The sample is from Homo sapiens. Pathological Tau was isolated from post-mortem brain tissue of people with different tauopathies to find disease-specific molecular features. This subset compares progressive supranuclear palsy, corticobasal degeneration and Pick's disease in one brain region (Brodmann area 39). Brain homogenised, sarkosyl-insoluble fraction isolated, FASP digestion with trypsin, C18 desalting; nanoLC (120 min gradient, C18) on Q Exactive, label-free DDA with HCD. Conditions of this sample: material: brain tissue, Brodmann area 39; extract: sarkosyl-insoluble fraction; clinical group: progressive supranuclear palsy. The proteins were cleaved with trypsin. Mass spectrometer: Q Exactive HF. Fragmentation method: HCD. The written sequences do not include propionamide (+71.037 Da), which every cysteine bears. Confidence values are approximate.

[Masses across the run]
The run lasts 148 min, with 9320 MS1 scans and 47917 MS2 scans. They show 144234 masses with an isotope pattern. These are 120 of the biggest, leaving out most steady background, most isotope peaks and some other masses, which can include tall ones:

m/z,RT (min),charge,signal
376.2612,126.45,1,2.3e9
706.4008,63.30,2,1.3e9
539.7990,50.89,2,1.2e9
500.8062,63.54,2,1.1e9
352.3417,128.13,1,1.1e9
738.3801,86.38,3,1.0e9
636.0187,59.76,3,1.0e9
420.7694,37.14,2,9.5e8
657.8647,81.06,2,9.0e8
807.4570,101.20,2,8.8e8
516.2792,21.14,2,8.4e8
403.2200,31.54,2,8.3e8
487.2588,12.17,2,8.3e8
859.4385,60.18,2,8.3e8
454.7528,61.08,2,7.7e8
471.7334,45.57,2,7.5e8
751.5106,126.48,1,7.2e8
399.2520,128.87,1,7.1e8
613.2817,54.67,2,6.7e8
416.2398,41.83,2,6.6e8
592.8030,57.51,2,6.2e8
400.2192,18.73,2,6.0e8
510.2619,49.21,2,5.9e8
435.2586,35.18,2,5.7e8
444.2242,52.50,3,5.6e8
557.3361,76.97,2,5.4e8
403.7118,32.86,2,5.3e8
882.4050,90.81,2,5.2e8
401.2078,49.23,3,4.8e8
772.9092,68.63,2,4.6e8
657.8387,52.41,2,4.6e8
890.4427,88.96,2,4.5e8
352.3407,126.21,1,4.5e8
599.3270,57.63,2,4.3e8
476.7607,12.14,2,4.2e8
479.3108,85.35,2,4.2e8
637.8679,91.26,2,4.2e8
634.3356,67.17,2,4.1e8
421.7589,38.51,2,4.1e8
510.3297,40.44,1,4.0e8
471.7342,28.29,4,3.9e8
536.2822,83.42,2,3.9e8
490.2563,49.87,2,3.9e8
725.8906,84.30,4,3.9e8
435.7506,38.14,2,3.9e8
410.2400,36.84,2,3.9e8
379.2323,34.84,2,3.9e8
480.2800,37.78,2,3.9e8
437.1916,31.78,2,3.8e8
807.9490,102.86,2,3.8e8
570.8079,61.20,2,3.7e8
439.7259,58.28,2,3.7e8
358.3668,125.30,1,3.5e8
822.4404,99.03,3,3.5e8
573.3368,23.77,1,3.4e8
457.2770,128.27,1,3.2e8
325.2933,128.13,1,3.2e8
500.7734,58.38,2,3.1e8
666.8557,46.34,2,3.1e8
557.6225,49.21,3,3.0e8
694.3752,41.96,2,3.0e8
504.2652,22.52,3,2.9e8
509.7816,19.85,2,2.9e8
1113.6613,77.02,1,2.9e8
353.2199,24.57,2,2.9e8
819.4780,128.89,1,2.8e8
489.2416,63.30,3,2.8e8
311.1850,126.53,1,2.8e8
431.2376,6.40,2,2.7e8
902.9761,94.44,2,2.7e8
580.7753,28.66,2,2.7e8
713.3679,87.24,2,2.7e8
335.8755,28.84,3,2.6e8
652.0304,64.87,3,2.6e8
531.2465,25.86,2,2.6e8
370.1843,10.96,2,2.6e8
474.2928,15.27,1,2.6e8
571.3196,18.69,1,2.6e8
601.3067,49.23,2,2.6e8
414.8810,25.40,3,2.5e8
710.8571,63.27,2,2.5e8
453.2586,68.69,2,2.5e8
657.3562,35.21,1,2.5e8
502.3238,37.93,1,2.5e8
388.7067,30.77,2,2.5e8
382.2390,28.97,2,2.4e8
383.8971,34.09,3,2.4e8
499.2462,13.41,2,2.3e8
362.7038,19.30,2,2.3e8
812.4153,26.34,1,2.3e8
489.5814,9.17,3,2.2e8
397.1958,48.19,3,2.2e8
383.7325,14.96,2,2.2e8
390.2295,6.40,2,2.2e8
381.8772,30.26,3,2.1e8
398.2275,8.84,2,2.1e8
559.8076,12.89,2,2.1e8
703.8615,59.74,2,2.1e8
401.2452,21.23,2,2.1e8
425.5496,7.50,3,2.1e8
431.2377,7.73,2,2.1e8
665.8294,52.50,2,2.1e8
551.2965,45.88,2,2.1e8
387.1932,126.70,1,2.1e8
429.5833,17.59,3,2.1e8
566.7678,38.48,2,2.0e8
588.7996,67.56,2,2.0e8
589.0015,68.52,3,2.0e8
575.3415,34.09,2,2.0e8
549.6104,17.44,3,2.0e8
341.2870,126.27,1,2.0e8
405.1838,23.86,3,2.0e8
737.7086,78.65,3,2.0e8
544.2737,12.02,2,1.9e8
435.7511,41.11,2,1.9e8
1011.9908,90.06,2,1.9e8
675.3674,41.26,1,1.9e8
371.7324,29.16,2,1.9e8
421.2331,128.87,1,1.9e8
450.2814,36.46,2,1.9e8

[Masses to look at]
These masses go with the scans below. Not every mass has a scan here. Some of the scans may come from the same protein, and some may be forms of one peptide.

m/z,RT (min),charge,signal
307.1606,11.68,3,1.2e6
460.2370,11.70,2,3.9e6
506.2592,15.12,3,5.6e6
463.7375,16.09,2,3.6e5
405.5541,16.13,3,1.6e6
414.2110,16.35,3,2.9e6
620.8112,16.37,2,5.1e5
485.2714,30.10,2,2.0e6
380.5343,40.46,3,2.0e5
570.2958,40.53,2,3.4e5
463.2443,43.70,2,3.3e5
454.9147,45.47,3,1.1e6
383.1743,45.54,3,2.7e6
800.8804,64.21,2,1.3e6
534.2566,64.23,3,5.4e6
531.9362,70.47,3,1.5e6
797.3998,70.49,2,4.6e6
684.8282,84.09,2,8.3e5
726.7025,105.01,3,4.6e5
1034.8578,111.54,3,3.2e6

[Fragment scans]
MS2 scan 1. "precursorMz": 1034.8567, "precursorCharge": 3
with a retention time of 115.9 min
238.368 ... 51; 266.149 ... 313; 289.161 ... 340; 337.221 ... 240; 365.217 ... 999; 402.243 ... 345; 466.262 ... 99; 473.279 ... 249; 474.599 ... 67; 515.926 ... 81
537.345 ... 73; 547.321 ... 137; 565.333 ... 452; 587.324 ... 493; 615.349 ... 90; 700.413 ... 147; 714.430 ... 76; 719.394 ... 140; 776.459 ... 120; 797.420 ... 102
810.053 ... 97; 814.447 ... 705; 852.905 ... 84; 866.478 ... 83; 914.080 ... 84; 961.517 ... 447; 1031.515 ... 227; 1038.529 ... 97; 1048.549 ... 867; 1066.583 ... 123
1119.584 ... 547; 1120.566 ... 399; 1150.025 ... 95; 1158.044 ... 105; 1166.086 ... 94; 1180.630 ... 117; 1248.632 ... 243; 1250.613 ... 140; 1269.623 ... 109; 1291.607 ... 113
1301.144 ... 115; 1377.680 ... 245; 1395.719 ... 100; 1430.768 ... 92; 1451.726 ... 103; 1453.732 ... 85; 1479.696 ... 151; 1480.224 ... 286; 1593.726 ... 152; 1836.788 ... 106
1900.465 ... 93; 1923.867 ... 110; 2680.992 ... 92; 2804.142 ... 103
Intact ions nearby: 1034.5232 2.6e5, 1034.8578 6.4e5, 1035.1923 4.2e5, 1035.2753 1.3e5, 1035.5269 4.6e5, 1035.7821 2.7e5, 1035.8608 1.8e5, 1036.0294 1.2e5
Peptide matches:
1) TVPPAVPGVTFLSGGQSEEEASFNLNAINR as its M+1 isotope | 0.85
2) other | 0.15
From: Fructose-bisphosphate aldolase C (ALDOC, P09972)
Ion assignments: int(PPA) (266.149), y2 (289.161), int(VPPA) (365.217), y3 (402.243), b5 (466.262), y4 (473.279), b6-18 (547.321), b6 (565.333), y5 (587.324), int(PGVTFL) (615.349), y6 (700.413), y7-17 (797.420), y7 (814.447), y8 (961.517), y9-17 (1031.515), y9 (1048.549), b11 (1066.583), y10 (1119.584), y11 (1248.632), y12 (1377.680), y14 (1593.726)

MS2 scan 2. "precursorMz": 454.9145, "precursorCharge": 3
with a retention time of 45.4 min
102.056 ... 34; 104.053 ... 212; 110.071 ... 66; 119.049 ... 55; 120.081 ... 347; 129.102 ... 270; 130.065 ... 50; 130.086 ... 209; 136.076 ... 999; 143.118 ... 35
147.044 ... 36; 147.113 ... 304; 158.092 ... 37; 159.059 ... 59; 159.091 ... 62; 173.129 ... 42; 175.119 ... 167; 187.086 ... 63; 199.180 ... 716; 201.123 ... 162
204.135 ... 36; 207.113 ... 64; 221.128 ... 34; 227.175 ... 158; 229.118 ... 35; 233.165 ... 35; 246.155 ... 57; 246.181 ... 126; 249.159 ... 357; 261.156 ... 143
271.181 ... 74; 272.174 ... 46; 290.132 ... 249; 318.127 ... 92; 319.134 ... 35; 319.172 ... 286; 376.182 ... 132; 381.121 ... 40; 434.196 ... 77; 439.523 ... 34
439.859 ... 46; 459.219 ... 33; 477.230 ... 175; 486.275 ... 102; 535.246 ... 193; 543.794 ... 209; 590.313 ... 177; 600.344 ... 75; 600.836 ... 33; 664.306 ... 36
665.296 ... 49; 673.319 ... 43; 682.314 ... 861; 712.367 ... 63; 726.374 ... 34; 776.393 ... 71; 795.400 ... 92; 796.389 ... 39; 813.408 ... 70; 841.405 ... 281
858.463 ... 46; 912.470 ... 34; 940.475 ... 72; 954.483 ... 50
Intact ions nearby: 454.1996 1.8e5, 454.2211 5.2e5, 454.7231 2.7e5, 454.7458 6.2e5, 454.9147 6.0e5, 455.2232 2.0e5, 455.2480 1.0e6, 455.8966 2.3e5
Peptide matches:
1) YIDITRPEEVK | 0.99
From: Reticulon-1 (RTN1, Q16799)
Ion assignments: imm. E (102.056), y1-18 (129.102), y1-17 (130.086), imm. Y (136.076), y1 (147.113), y2 (246.181), a2 (249.159), y8(2+) (486.275), y9(2+) (543.794), y10(2+) (600.344), y7 (858.463)

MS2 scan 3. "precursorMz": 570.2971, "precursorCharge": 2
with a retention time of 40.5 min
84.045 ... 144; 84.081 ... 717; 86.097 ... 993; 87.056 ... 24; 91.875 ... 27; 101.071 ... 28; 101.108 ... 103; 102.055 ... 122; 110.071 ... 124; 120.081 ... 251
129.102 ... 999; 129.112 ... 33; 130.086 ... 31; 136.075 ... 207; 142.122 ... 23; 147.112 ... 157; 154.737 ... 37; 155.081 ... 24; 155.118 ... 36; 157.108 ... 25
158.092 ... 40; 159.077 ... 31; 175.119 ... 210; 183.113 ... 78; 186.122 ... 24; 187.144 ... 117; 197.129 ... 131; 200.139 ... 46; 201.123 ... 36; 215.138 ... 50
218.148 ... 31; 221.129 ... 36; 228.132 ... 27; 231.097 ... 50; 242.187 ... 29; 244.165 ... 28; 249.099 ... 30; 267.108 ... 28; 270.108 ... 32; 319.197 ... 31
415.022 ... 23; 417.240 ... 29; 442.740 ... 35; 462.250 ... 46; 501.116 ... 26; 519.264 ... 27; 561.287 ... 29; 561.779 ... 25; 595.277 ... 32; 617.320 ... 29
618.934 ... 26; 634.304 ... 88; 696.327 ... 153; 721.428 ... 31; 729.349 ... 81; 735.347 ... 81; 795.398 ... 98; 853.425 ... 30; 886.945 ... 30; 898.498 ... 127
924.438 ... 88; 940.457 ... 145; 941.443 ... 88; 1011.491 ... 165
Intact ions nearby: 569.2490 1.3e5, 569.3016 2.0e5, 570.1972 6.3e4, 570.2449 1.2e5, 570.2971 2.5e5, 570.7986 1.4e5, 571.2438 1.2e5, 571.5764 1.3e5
Peptide matches:
1) KASYLDCIR | 0.99
From: Serotransferrin (TF, P02787)
Ion assignments: imm. K-17 (84.081), imm. L/I (86.097), a1 (101.108), imm. R (129.112), imm. Y (136.075), y1-18 (157.108), y1-17 (158.092), y1 (175.119), b2-17 (183.113), b2 (200.139), y3 (462.250), parent-18(2+) (561.287), parent-17(2+) (561.779), y6 (853.425), y7 (940.457), y8 (1011.491)

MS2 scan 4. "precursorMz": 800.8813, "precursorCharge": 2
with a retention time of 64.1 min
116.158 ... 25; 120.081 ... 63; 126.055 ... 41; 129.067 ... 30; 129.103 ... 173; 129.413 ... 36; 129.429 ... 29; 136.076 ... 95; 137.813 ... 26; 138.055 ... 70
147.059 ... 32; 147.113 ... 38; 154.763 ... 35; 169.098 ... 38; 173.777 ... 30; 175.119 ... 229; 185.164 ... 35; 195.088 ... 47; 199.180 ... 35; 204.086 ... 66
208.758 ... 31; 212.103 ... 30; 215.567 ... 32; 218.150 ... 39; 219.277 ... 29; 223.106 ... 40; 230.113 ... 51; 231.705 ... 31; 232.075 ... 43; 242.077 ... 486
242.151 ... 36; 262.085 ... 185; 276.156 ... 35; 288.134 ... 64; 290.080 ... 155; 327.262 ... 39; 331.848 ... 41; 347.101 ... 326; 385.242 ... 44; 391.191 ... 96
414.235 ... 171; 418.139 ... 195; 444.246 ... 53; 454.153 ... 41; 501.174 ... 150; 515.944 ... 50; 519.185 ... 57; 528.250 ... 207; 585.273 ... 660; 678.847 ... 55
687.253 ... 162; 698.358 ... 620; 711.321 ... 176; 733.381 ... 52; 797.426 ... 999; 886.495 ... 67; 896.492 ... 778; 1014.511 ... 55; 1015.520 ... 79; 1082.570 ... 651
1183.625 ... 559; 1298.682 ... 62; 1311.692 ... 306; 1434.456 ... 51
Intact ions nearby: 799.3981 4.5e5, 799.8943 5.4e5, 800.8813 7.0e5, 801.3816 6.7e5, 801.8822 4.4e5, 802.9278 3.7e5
Peptide matches:
1) DCGATWVVLGHSER | 0.99
From: Triosephosphate isomerase (TPI1, P60174)
Ion assignments: y1 (175.119), int(GH) (195.088), int(GAT-18) (212.103), int(GAT) (230.113), int(CG) (232.075), a2 (262.085), int(TW) (288.134), b2 (290.080), b3 (347.101), y3 (391.191), b4 (418.139), b5-18 (501.174), b5 (519.185), y4 (528.250), y5 (585.273), b6-18 (687.253), y6 (698.358), y7 (797.426), y8 (896.492), y9 (1082.570), y10 (1183.625), y12 (1311.692)

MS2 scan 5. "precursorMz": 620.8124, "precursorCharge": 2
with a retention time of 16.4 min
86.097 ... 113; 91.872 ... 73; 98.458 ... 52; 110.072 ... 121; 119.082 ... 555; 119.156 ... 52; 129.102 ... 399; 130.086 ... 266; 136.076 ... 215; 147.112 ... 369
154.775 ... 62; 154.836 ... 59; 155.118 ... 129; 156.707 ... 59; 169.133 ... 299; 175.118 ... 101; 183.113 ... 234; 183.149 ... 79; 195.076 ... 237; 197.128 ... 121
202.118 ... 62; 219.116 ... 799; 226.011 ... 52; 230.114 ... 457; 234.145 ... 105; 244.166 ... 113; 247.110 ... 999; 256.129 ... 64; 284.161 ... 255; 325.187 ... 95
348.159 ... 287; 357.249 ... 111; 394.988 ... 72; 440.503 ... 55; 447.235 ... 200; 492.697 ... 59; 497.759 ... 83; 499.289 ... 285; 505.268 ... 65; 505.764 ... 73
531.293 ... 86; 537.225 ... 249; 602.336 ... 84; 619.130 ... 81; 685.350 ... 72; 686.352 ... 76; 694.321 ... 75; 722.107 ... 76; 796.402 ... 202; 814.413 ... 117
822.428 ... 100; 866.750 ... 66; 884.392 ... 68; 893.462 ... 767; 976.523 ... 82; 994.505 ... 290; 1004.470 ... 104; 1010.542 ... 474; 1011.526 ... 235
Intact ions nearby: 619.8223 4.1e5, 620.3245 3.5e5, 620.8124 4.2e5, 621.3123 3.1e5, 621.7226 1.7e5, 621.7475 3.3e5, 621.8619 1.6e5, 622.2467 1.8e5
Peptide matches:
1) M[Oxidation]VTPGHACPIK | 0.99
From: Fructose-bisphosphate aldolase C (ALDOC, P09972)
Ion assignments: imm. L/I (86.097), imm. H (110.072), y1-18 (129.102), y1-17 (130.086), y1 (147.112), b2-64 (183.113), a2 (219.116), b2 (247.110), int(TPG) (256.129), b3-64 (284.161), b3 (348.159), y3 (357.249), y8(2+) (447.235), y9(2+) (497.759), y4 (531.293), int(PGHAC) (537.225), y5 (602.336), y7 (796.402), y8 (893.462), y9 (994.505)

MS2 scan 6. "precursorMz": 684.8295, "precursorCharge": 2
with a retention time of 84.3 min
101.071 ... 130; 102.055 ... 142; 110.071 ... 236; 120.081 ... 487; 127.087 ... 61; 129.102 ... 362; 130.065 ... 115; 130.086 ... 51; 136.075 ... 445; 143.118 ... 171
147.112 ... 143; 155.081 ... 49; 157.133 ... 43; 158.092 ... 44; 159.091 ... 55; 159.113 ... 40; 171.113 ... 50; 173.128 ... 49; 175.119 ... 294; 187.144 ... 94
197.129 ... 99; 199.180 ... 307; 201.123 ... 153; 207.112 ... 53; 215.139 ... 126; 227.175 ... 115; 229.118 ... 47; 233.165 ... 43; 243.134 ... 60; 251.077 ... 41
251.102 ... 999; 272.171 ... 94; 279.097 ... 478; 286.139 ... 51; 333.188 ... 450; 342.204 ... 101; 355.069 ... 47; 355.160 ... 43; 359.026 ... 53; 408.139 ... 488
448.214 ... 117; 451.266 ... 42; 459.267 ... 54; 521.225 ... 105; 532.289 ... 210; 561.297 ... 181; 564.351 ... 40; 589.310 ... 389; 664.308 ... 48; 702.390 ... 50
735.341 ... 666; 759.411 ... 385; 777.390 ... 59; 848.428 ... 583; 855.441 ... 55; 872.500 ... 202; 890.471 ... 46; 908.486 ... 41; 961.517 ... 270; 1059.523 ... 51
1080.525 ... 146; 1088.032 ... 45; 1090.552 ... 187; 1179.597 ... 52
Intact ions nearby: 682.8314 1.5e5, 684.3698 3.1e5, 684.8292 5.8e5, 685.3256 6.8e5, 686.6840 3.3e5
Peptide matches:
1) DYELLCLDGTR | 0.99
From: Serotransferrin (TF, P02787)
Ion assignments: imm. E (102.055), imm. Y (136.075), y1-17 (158.092), y1 (175.119), int(LL-28) (199.180), int(LD-28) (201.123), int(EL-28) (215.139), int(LL) (227.175), int(LD) (229.118), int(EL) (243.134), a2 (251.102), b2 (279.097), int(LDG) (286.139), y3 (333.188), b3 (408.139), y4 (448.214), b4 (521.225), y5 (561.297), y6 (735.341), y7 (848.428), y8 (961.517), y9 (1090.552)

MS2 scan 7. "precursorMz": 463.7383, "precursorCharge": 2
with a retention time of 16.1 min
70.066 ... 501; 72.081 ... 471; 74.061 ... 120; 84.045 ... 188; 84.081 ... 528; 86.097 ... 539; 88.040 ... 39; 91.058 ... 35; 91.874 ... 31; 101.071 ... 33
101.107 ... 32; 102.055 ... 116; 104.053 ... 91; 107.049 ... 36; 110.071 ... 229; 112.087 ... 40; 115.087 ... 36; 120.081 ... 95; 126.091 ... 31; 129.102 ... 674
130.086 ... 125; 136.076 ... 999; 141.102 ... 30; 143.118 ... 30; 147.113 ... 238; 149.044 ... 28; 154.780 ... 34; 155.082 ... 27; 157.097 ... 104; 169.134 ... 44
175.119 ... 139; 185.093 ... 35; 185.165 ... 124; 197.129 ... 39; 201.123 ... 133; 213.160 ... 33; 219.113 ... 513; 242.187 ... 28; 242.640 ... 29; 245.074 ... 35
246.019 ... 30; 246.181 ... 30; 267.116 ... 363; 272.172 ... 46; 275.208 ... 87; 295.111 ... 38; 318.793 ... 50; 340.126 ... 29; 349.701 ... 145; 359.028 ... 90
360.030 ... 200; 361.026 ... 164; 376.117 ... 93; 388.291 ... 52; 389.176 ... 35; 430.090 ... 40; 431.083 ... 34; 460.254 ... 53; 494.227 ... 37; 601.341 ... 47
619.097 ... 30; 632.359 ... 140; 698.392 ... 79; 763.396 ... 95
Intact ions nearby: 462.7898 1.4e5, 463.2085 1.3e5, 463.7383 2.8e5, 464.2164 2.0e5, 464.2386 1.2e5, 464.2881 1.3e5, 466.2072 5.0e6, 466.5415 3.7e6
Peptide matches:
1) YMEDLKK | 0.98
From: Glucose 1,6-bisphosphate synthase (PGM2L1, Q6PCE3)
Ion assignments: imm. E-18 (84.045), imm. K-17 (84.081), imm. L/I (86.097), imm. D (88.040), imm. K (101.107), imm. E (102.055), imm. M (104.053), y1-18 (129.102), y1-17 (130.086), imm. Y (136.076), y1 (147.113), a2 (267.116), y2 (275.208), b2 (295.111), int(MED) (376.117), y3 (388.291), y5 (632.359), y6 (763.396)

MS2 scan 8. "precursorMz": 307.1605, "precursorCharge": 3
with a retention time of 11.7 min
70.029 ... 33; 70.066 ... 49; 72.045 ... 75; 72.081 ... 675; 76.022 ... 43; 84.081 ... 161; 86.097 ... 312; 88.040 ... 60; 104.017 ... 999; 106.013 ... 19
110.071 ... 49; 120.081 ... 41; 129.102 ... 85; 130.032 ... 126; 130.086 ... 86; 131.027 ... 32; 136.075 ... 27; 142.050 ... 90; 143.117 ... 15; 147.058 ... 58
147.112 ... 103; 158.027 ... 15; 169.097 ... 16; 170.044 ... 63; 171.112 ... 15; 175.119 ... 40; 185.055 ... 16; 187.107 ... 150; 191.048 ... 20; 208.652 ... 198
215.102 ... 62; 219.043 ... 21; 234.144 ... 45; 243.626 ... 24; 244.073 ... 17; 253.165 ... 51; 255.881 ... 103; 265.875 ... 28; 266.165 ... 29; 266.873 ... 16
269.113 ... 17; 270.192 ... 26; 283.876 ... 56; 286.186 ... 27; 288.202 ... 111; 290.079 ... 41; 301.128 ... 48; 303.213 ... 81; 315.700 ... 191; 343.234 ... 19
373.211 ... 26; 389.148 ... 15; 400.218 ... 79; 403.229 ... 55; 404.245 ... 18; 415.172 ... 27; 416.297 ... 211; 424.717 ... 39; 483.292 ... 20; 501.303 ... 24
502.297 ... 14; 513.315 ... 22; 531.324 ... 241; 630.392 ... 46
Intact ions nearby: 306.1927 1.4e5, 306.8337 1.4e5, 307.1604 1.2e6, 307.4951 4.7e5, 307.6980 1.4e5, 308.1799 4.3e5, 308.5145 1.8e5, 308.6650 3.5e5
Peptide matches:
1) CDVDIRK | 0.99
From: Actin, cytoplasmic 2 (ACTG1, P63261) (or a close relative)
Ion assignments: imm. V (72.081), imm. K-17 (84.081), imm. L/I (86.097), imm. D (88.040), y1-18 (129.102), y1-17 (130.086), a1 (147.058), y1 (147.112), int(DV-28) (187.107), y3(2+) (208.652), int(DV) (215.102), y4(2+) (266.165), int(IR) (270.192), y2-17 (286.186), b2 (290.079), y2 (303.213), y5(2+) (315.700), y6(2+) (373.211), b3 (389.148), y3 (416.297), y4-18 (513.315), y4 (531.324), y5 (630.392)

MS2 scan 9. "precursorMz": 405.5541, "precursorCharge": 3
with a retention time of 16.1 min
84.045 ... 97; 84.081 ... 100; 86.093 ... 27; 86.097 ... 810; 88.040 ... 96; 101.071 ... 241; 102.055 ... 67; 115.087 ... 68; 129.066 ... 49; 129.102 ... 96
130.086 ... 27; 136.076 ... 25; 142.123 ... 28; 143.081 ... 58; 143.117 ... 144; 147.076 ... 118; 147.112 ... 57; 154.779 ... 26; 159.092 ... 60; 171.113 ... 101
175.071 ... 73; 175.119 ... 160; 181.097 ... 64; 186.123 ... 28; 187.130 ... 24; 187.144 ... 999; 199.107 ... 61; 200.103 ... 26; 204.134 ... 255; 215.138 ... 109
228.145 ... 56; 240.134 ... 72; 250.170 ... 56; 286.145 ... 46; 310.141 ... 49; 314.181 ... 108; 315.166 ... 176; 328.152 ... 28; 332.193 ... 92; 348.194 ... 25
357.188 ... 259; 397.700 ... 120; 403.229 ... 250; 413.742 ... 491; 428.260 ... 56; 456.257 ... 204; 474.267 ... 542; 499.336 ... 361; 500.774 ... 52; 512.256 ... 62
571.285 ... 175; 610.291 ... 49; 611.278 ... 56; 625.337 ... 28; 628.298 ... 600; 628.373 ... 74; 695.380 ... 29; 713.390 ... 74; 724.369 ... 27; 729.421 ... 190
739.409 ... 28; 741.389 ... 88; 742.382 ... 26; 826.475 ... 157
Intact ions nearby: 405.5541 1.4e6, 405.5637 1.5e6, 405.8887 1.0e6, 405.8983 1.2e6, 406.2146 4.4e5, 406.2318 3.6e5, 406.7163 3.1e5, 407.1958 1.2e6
Peptide matches:
1) RAEVN[Deamidated]GLAAQGK | 0.99
From: Fructose-bisphosphate aldolase C (ALDOC, P09972)
Ion assignments: imm. E-18 (84.045), imm. K-17 (84.081), imm. L/I (86.097), imm. Q (101.071), imm. E (102.055), int(AA-28) (115.087), y1-18 (129.102), y1-17 (130.086), int(AA) (143.081), int(GL-28) (143.117), y1 (147.112), int(GL) (171.113), y2-18 (186.123), int(AQ) (200.103), y2 (204.134), b2 (228.145), b5(2+) (286.145), y3-18 (314.181), y3-17 (315.166), y3 (332.193), b3 (357.188), y4 (403.229), a4 (428.260), b4 (456.257), y5 (474.267), b5 (571.285), b6-18 (610.291), b6-17 (611.278), a7 (713.390), b7-17 (724.369), b7 (741.389)

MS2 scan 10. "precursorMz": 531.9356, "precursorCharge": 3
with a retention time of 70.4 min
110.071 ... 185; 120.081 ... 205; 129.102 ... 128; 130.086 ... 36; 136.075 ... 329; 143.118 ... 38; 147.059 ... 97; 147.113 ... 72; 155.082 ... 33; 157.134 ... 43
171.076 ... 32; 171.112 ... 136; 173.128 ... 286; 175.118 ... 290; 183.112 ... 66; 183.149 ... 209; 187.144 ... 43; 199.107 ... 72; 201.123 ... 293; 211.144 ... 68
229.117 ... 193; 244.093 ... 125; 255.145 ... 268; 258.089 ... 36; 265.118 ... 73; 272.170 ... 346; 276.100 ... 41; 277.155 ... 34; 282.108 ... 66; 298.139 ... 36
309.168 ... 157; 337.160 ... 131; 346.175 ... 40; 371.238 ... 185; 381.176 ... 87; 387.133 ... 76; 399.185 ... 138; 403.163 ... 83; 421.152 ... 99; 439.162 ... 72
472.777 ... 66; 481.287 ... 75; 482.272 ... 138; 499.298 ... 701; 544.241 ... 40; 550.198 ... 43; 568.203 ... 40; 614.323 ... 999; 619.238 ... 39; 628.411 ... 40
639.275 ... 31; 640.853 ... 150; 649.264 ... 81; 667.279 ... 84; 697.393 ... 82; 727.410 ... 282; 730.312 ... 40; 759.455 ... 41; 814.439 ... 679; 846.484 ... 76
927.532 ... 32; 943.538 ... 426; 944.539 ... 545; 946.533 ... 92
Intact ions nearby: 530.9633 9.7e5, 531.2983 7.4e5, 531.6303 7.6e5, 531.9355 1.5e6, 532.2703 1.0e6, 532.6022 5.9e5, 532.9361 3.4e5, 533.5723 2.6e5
Peptide matches:
1) VECTYISIDQVPR | 0.99
From: Secernin-1 (SCRN1, Q12765)
Ion assignments: imm. Y (136.075), y1 (175.118), a2 (201.123), b2 (229.117), int(DQ) (244.093), y2-17 (255.145), int(CT-18) (258.089), int(TY) (265.118), y2 (272.170), int(CT) (276.100), int(YI) (277.155), y3 (371.238), b3 (403.163), int(CTY-18) (421.152), int(CTY) (439.162), y4-18 (481.287), y4-17 (482.272), y4 (499.298), int(ECTY) (568.203), y5 (614.323), a5 (639.275), b5-18 (649.264), b5 (667.279), y6 (727.410), y7 (814.439), y8 (927.532)
Likely co-fragmented peptide: TPIAAGHPSMNLLLR (3+), giving b2 (199.107), y5 (628.411), y6 (759.455), y7 (846.484), y8 (943.538)

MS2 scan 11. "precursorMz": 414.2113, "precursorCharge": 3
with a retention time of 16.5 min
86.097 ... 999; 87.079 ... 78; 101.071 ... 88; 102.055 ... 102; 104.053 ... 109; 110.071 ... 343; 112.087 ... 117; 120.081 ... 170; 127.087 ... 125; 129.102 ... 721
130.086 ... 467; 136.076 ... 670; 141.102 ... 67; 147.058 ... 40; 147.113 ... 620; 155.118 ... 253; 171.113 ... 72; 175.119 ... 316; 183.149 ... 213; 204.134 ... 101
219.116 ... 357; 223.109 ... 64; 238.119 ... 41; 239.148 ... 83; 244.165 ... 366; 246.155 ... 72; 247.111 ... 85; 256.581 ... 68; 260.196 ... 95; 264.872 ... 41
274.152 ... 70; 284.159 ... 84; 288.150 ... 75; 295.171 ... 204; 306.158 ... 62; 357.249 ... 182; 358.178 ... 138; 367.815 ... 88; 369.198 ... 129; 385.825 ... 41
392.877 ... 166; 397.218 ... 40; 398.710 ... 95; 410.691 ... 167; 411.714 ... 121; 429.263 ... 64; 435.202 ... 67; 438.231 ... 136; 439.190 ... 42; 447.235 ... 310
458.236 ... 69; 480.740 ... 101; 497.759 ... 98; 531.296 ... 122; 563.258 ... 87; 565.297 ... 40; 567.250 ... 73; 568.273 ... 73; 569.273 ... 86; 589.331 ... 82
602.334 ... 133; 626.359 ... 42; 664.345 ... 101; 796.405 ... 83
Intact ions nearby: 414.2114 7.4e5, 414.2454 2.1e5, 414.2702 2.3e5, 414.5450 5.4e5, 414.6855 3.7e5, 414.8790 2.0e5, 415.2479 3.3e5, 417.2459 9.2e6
The same neutral mass as scan 5, in a different charge state and at about the same time. Shared peaks include scan 5's b2, y1, y3, y4, y5, y7, y8(2+) and y9(2+).
Peptide matches:
1) M[Oxidation]VTPGHACPIK | 0.99
From: Fructose-bisphosphate aldolase C (ALDOC, P09972)
Ion assignments: imm. L/I (86.097), imm. M (104.053), imm. H (110.071), y1-18 (129.102), y1-17 (130.086), y1 (147.113), a2 (219.116), b2 (247.111), y2 (260.196), b3-64 (284.159), y3 (357.249), parent-64(3+) (392.877), y7(2+) (398.710), b5-64 (438.231), y8(2+) (447.235), y9(2+) (497.759), y4 (531.296), y5 (602.334), y7 (796.405)

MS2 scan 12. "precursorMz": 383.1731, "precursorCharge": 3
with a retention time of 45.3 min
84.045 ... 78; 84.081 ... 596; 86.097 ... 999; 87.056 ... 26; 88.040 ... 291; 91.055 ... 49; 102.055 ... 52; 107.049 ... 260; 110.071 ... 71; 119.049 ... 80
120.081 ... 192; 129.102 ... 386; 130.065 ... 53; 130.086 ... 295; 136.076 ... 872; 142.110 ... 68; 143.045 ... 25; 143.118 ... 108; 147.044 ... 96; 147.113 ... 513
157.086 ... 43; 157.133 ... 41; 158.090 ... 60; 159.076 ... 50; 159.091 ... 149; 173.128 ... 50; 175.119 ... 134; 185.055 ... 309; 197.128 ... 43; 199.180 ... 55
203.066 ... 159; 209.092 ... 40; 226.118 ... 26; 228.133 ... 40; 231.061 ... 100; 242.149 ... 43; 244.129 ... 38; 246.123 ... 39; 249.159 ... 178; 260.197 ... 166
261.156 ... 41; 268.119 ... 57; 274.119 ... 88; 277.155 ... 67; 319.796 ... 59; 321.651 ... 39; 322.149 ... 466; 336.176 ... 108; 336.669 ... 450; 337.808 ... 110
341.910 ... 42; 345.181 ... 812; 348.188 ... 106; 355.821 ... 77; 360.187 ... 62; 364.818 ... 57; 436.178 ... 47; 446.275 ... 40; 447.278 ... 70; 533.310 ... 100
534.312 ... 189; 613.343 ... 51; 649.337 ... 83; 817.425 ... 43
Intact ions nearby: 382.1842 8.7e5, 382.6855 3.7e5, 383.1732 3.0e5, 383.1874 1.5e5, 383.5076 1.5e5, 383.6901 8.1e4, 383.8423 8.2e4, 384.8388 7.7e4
Peptide matches: no reliable match

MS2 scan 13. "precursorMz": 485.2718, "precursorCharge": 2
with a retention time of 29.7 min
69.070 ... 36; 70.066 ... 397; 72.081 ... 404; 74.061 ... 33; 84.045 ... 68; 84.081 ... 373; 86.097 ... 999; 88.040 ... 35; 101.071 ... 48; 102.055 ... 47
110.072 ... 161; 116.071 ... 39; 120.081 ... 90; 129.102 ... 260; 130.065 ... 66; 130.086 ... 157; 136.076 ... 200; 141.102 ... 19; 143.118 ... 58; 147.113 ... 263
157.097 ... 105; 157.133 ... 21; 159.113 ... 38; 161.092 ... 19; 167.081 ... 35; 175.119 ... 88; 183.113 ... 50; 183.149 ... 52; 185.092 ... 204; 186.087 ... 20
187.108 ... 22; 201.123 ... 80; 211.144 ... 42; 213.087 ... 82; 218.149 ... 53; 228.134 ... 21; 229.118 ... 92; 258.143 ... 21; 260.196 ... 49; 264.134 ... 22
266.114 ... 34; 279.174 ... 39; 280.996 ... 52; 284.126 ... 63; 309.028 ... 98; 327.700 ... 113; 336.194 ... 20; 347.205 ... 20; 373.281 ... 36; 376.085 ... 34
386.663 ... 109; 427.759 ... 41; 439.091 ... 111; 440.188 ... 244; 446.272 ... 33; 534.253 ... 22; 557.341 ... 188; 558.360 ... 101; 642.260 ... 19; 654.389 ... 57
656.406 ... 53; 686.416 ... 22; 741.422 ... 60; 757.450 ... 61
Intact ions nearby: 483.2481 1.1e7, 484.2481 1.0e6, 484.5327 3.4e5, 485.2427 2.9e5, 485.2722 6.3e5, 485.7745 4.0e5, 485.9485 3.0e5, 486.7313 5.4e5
Peptide matches:
1) DPAQGQLLK | 0.99
From: Glycerol-3-phosphate dehydrogenase [NAD(+)], cytoplasmic (GPD1, P21695)
Ion assignments: imm. P (70.066), imm. Q-17 (84.045), imm. K-17 (84.081), imm. L/I (86.097), a1 (88.040), imm. Q (101.071), y1-18 (129.102), y1-17 (130.086), y1 (147.113), a2 (185.092), b2 (213.087), y2 (260.196), b3-18 (266.114), b3 (284.126), y3 (373.281), y8(2+) (427.759), y5 (558.360), y6 (686.416), y7 (757.450)

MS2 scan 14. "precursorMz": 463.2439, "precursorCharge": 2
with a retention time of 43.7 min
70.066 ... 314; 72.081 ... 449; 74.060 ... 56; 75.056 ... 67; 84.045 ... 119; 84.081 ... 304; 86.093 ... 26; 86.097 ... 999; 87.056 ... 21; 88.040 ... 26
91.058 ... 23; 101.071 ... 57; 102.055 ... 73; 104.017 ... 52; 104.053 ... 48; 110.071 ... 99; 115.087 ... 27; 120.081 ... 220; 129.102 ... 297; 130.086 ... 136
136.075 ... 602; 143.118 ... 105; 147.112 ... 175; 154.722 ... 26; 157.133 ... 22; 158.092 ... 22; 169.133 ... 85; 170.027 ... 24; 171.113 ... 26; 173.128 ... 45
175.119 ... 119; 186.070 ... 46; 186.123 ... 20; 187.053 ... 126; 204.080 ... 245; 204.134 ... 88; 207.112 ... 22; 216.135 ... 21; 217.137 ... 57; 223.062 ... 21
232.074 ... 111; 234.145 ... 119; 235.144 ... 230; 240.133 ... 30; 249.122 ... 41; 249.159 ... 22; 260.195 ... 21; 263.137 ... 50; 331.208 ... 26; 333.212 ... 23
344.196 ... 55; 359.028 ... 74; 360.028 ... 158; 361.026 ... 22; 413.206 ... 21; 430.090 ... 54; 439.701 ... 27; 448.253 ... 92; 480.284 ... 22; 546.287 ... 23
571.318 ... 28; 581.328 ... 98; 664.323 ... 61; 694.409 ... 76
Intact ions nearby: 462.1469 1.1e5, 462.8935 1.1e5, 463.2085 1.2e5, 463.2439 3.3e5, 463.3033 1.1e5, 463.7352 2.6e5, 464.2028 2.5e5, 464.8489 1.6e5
Peptide matches:
1) GCLTFVSK | 0.99
From: Actin-related protein 2/3 complex subunit 1A (ARPC1A, Q92747)
Ion assignments: imm. V (72.081), imm. T (74.060), imm. K-17 (84.081), imm. L/I (86.097), imm. F (120.081), y1-18 (129.102), y1-17 (130.086), y1 (147.112), a2 (204.080), y2-18 (216.135), b2 (232.074), y2 (234.145), y3 (333.212), y4 (480.284), y5 (581.328), y6 (694.409)

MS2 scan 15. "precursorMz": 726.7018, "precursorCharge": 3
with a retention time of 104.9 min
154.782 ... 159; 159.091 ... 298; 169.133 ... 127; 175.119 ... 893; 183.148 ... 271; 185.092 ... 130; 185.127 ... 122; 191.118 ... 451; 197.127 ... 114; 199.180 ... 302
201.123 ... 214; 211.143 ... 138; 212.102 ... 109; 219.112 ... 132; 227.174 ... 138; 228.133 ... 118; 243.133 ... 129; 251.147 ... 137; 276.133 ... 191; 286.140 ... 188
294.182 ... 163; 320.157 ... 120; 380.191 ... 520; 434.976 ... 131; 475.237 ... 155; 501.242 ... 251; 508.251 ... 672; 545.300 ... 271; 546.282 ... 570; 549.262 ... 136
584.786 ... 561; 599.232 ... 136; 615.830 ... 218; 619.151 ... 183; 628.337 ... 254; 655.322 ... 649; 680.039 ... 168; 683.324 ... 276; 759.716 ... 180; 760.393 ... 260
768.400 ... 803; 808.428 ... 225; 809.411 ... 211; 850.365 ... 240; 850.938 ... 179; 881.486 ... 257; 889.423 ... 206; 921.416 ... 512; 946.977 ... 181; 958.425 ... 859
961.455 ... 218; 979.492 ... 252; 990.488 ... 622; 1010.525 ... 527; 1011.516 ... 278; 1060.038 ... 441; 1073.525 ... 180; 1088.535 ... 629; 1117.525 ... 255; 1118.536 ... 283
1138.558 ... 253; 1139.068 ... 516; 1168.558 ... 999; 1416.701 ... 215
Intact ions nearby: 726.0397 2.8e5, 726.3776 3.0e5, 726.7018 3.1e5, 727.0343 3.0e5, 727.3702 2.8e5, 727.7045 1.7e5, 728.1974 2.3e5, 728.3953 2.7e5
Peptide matches:
1) [Acetyl]-SLHQFLLEPITCHAWNR | 0.99
From: Actin-related protein 2/3 complex subunit 1A (ARPC1A, Q92747)
Ion assignments: imm. W (159.091), y1 (175.119), int(PI-28) (183.148), int(LL-28) (199.180), int(PI) (211.143), int(LL) (227.174), b2 (243.133), int(LH) (251.147), int(QF) (276.133), b3 (380.191), y3 (475.237), b4 (508.251), y4 (546.282), y9(2+) (584.786), b5 (655.322), y5 (683.324), b6 (768.400), b7 (881.486), y7 (958.425), b8 (1010.525), y9 (1168.558)

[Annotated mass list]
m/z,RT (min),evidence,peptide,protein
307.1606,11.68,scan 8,CDVDIRK,ACTG1 (or a close relative)
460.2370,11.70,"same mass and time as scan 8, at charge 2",CDVDIRK,ACTG1 (or a close relative)
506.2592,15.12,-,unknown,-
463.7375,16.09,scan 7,YMEDLKK,PGM2L1
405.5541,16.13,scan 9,RAEVN[Deamidated]GLAAQGK,ALDOC
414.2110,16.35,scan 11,M[Oxidation]VTPGHACPIK,ALDOC
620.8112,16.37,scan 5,M[Oxidation]VTPGHACPIK,ALDOC
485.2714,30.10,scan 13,DPAQGQLLK,GPD1
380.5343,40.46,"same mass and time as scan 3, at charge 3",KASYLDCIR,TF
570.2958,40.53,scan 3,KASYLDCIR,TF
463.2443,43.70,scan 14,GCLTFVSK,ARPC1A
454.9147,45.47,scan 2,YIDITRPEEVK,RTN1
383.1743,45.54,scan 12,unknown,-
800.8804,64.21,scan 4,DCGATWVVLGHSER,TPI1
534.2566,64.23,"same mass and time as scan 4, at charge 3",DCGATWVVLGHSER,TPI1
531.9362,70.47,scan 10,VECTYISIDQVPR,SCRN1
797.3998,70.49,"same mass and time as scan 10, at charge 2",VECTYISIDQVPR,SCRN1
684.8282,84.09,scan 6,DYELLCLDGTR,TF
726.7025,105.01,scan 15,[Acetyl]-SLHQFLLEPITCHAWNR,ARPC1A
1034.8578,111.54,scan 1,TVPPAVPGVTFLSGGQSEEEASFNLNAINR as its M+1 isotope,ALDOC

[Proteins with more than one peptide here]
- Scans 1, 5, 9 and 11: 3 peptides of Fructose-bisphosphate aldolase C (ALDOC, P09972). These scans cover residues 233-243, 260-289 and 331-342 of its 364 residues.
- Scans 3 and 6: 2 peptides of Serotransferrin (TF, P02787). These scans cover residues 61-69 and 577-587 of its 698 residues.
- Scans 14 and 15: 2 peptides of Actin-related protein 2/3 complex subunit 1A (ARPC1A, Q92747). These scans cover residues 2-18 and 278-285 of its 370 residues.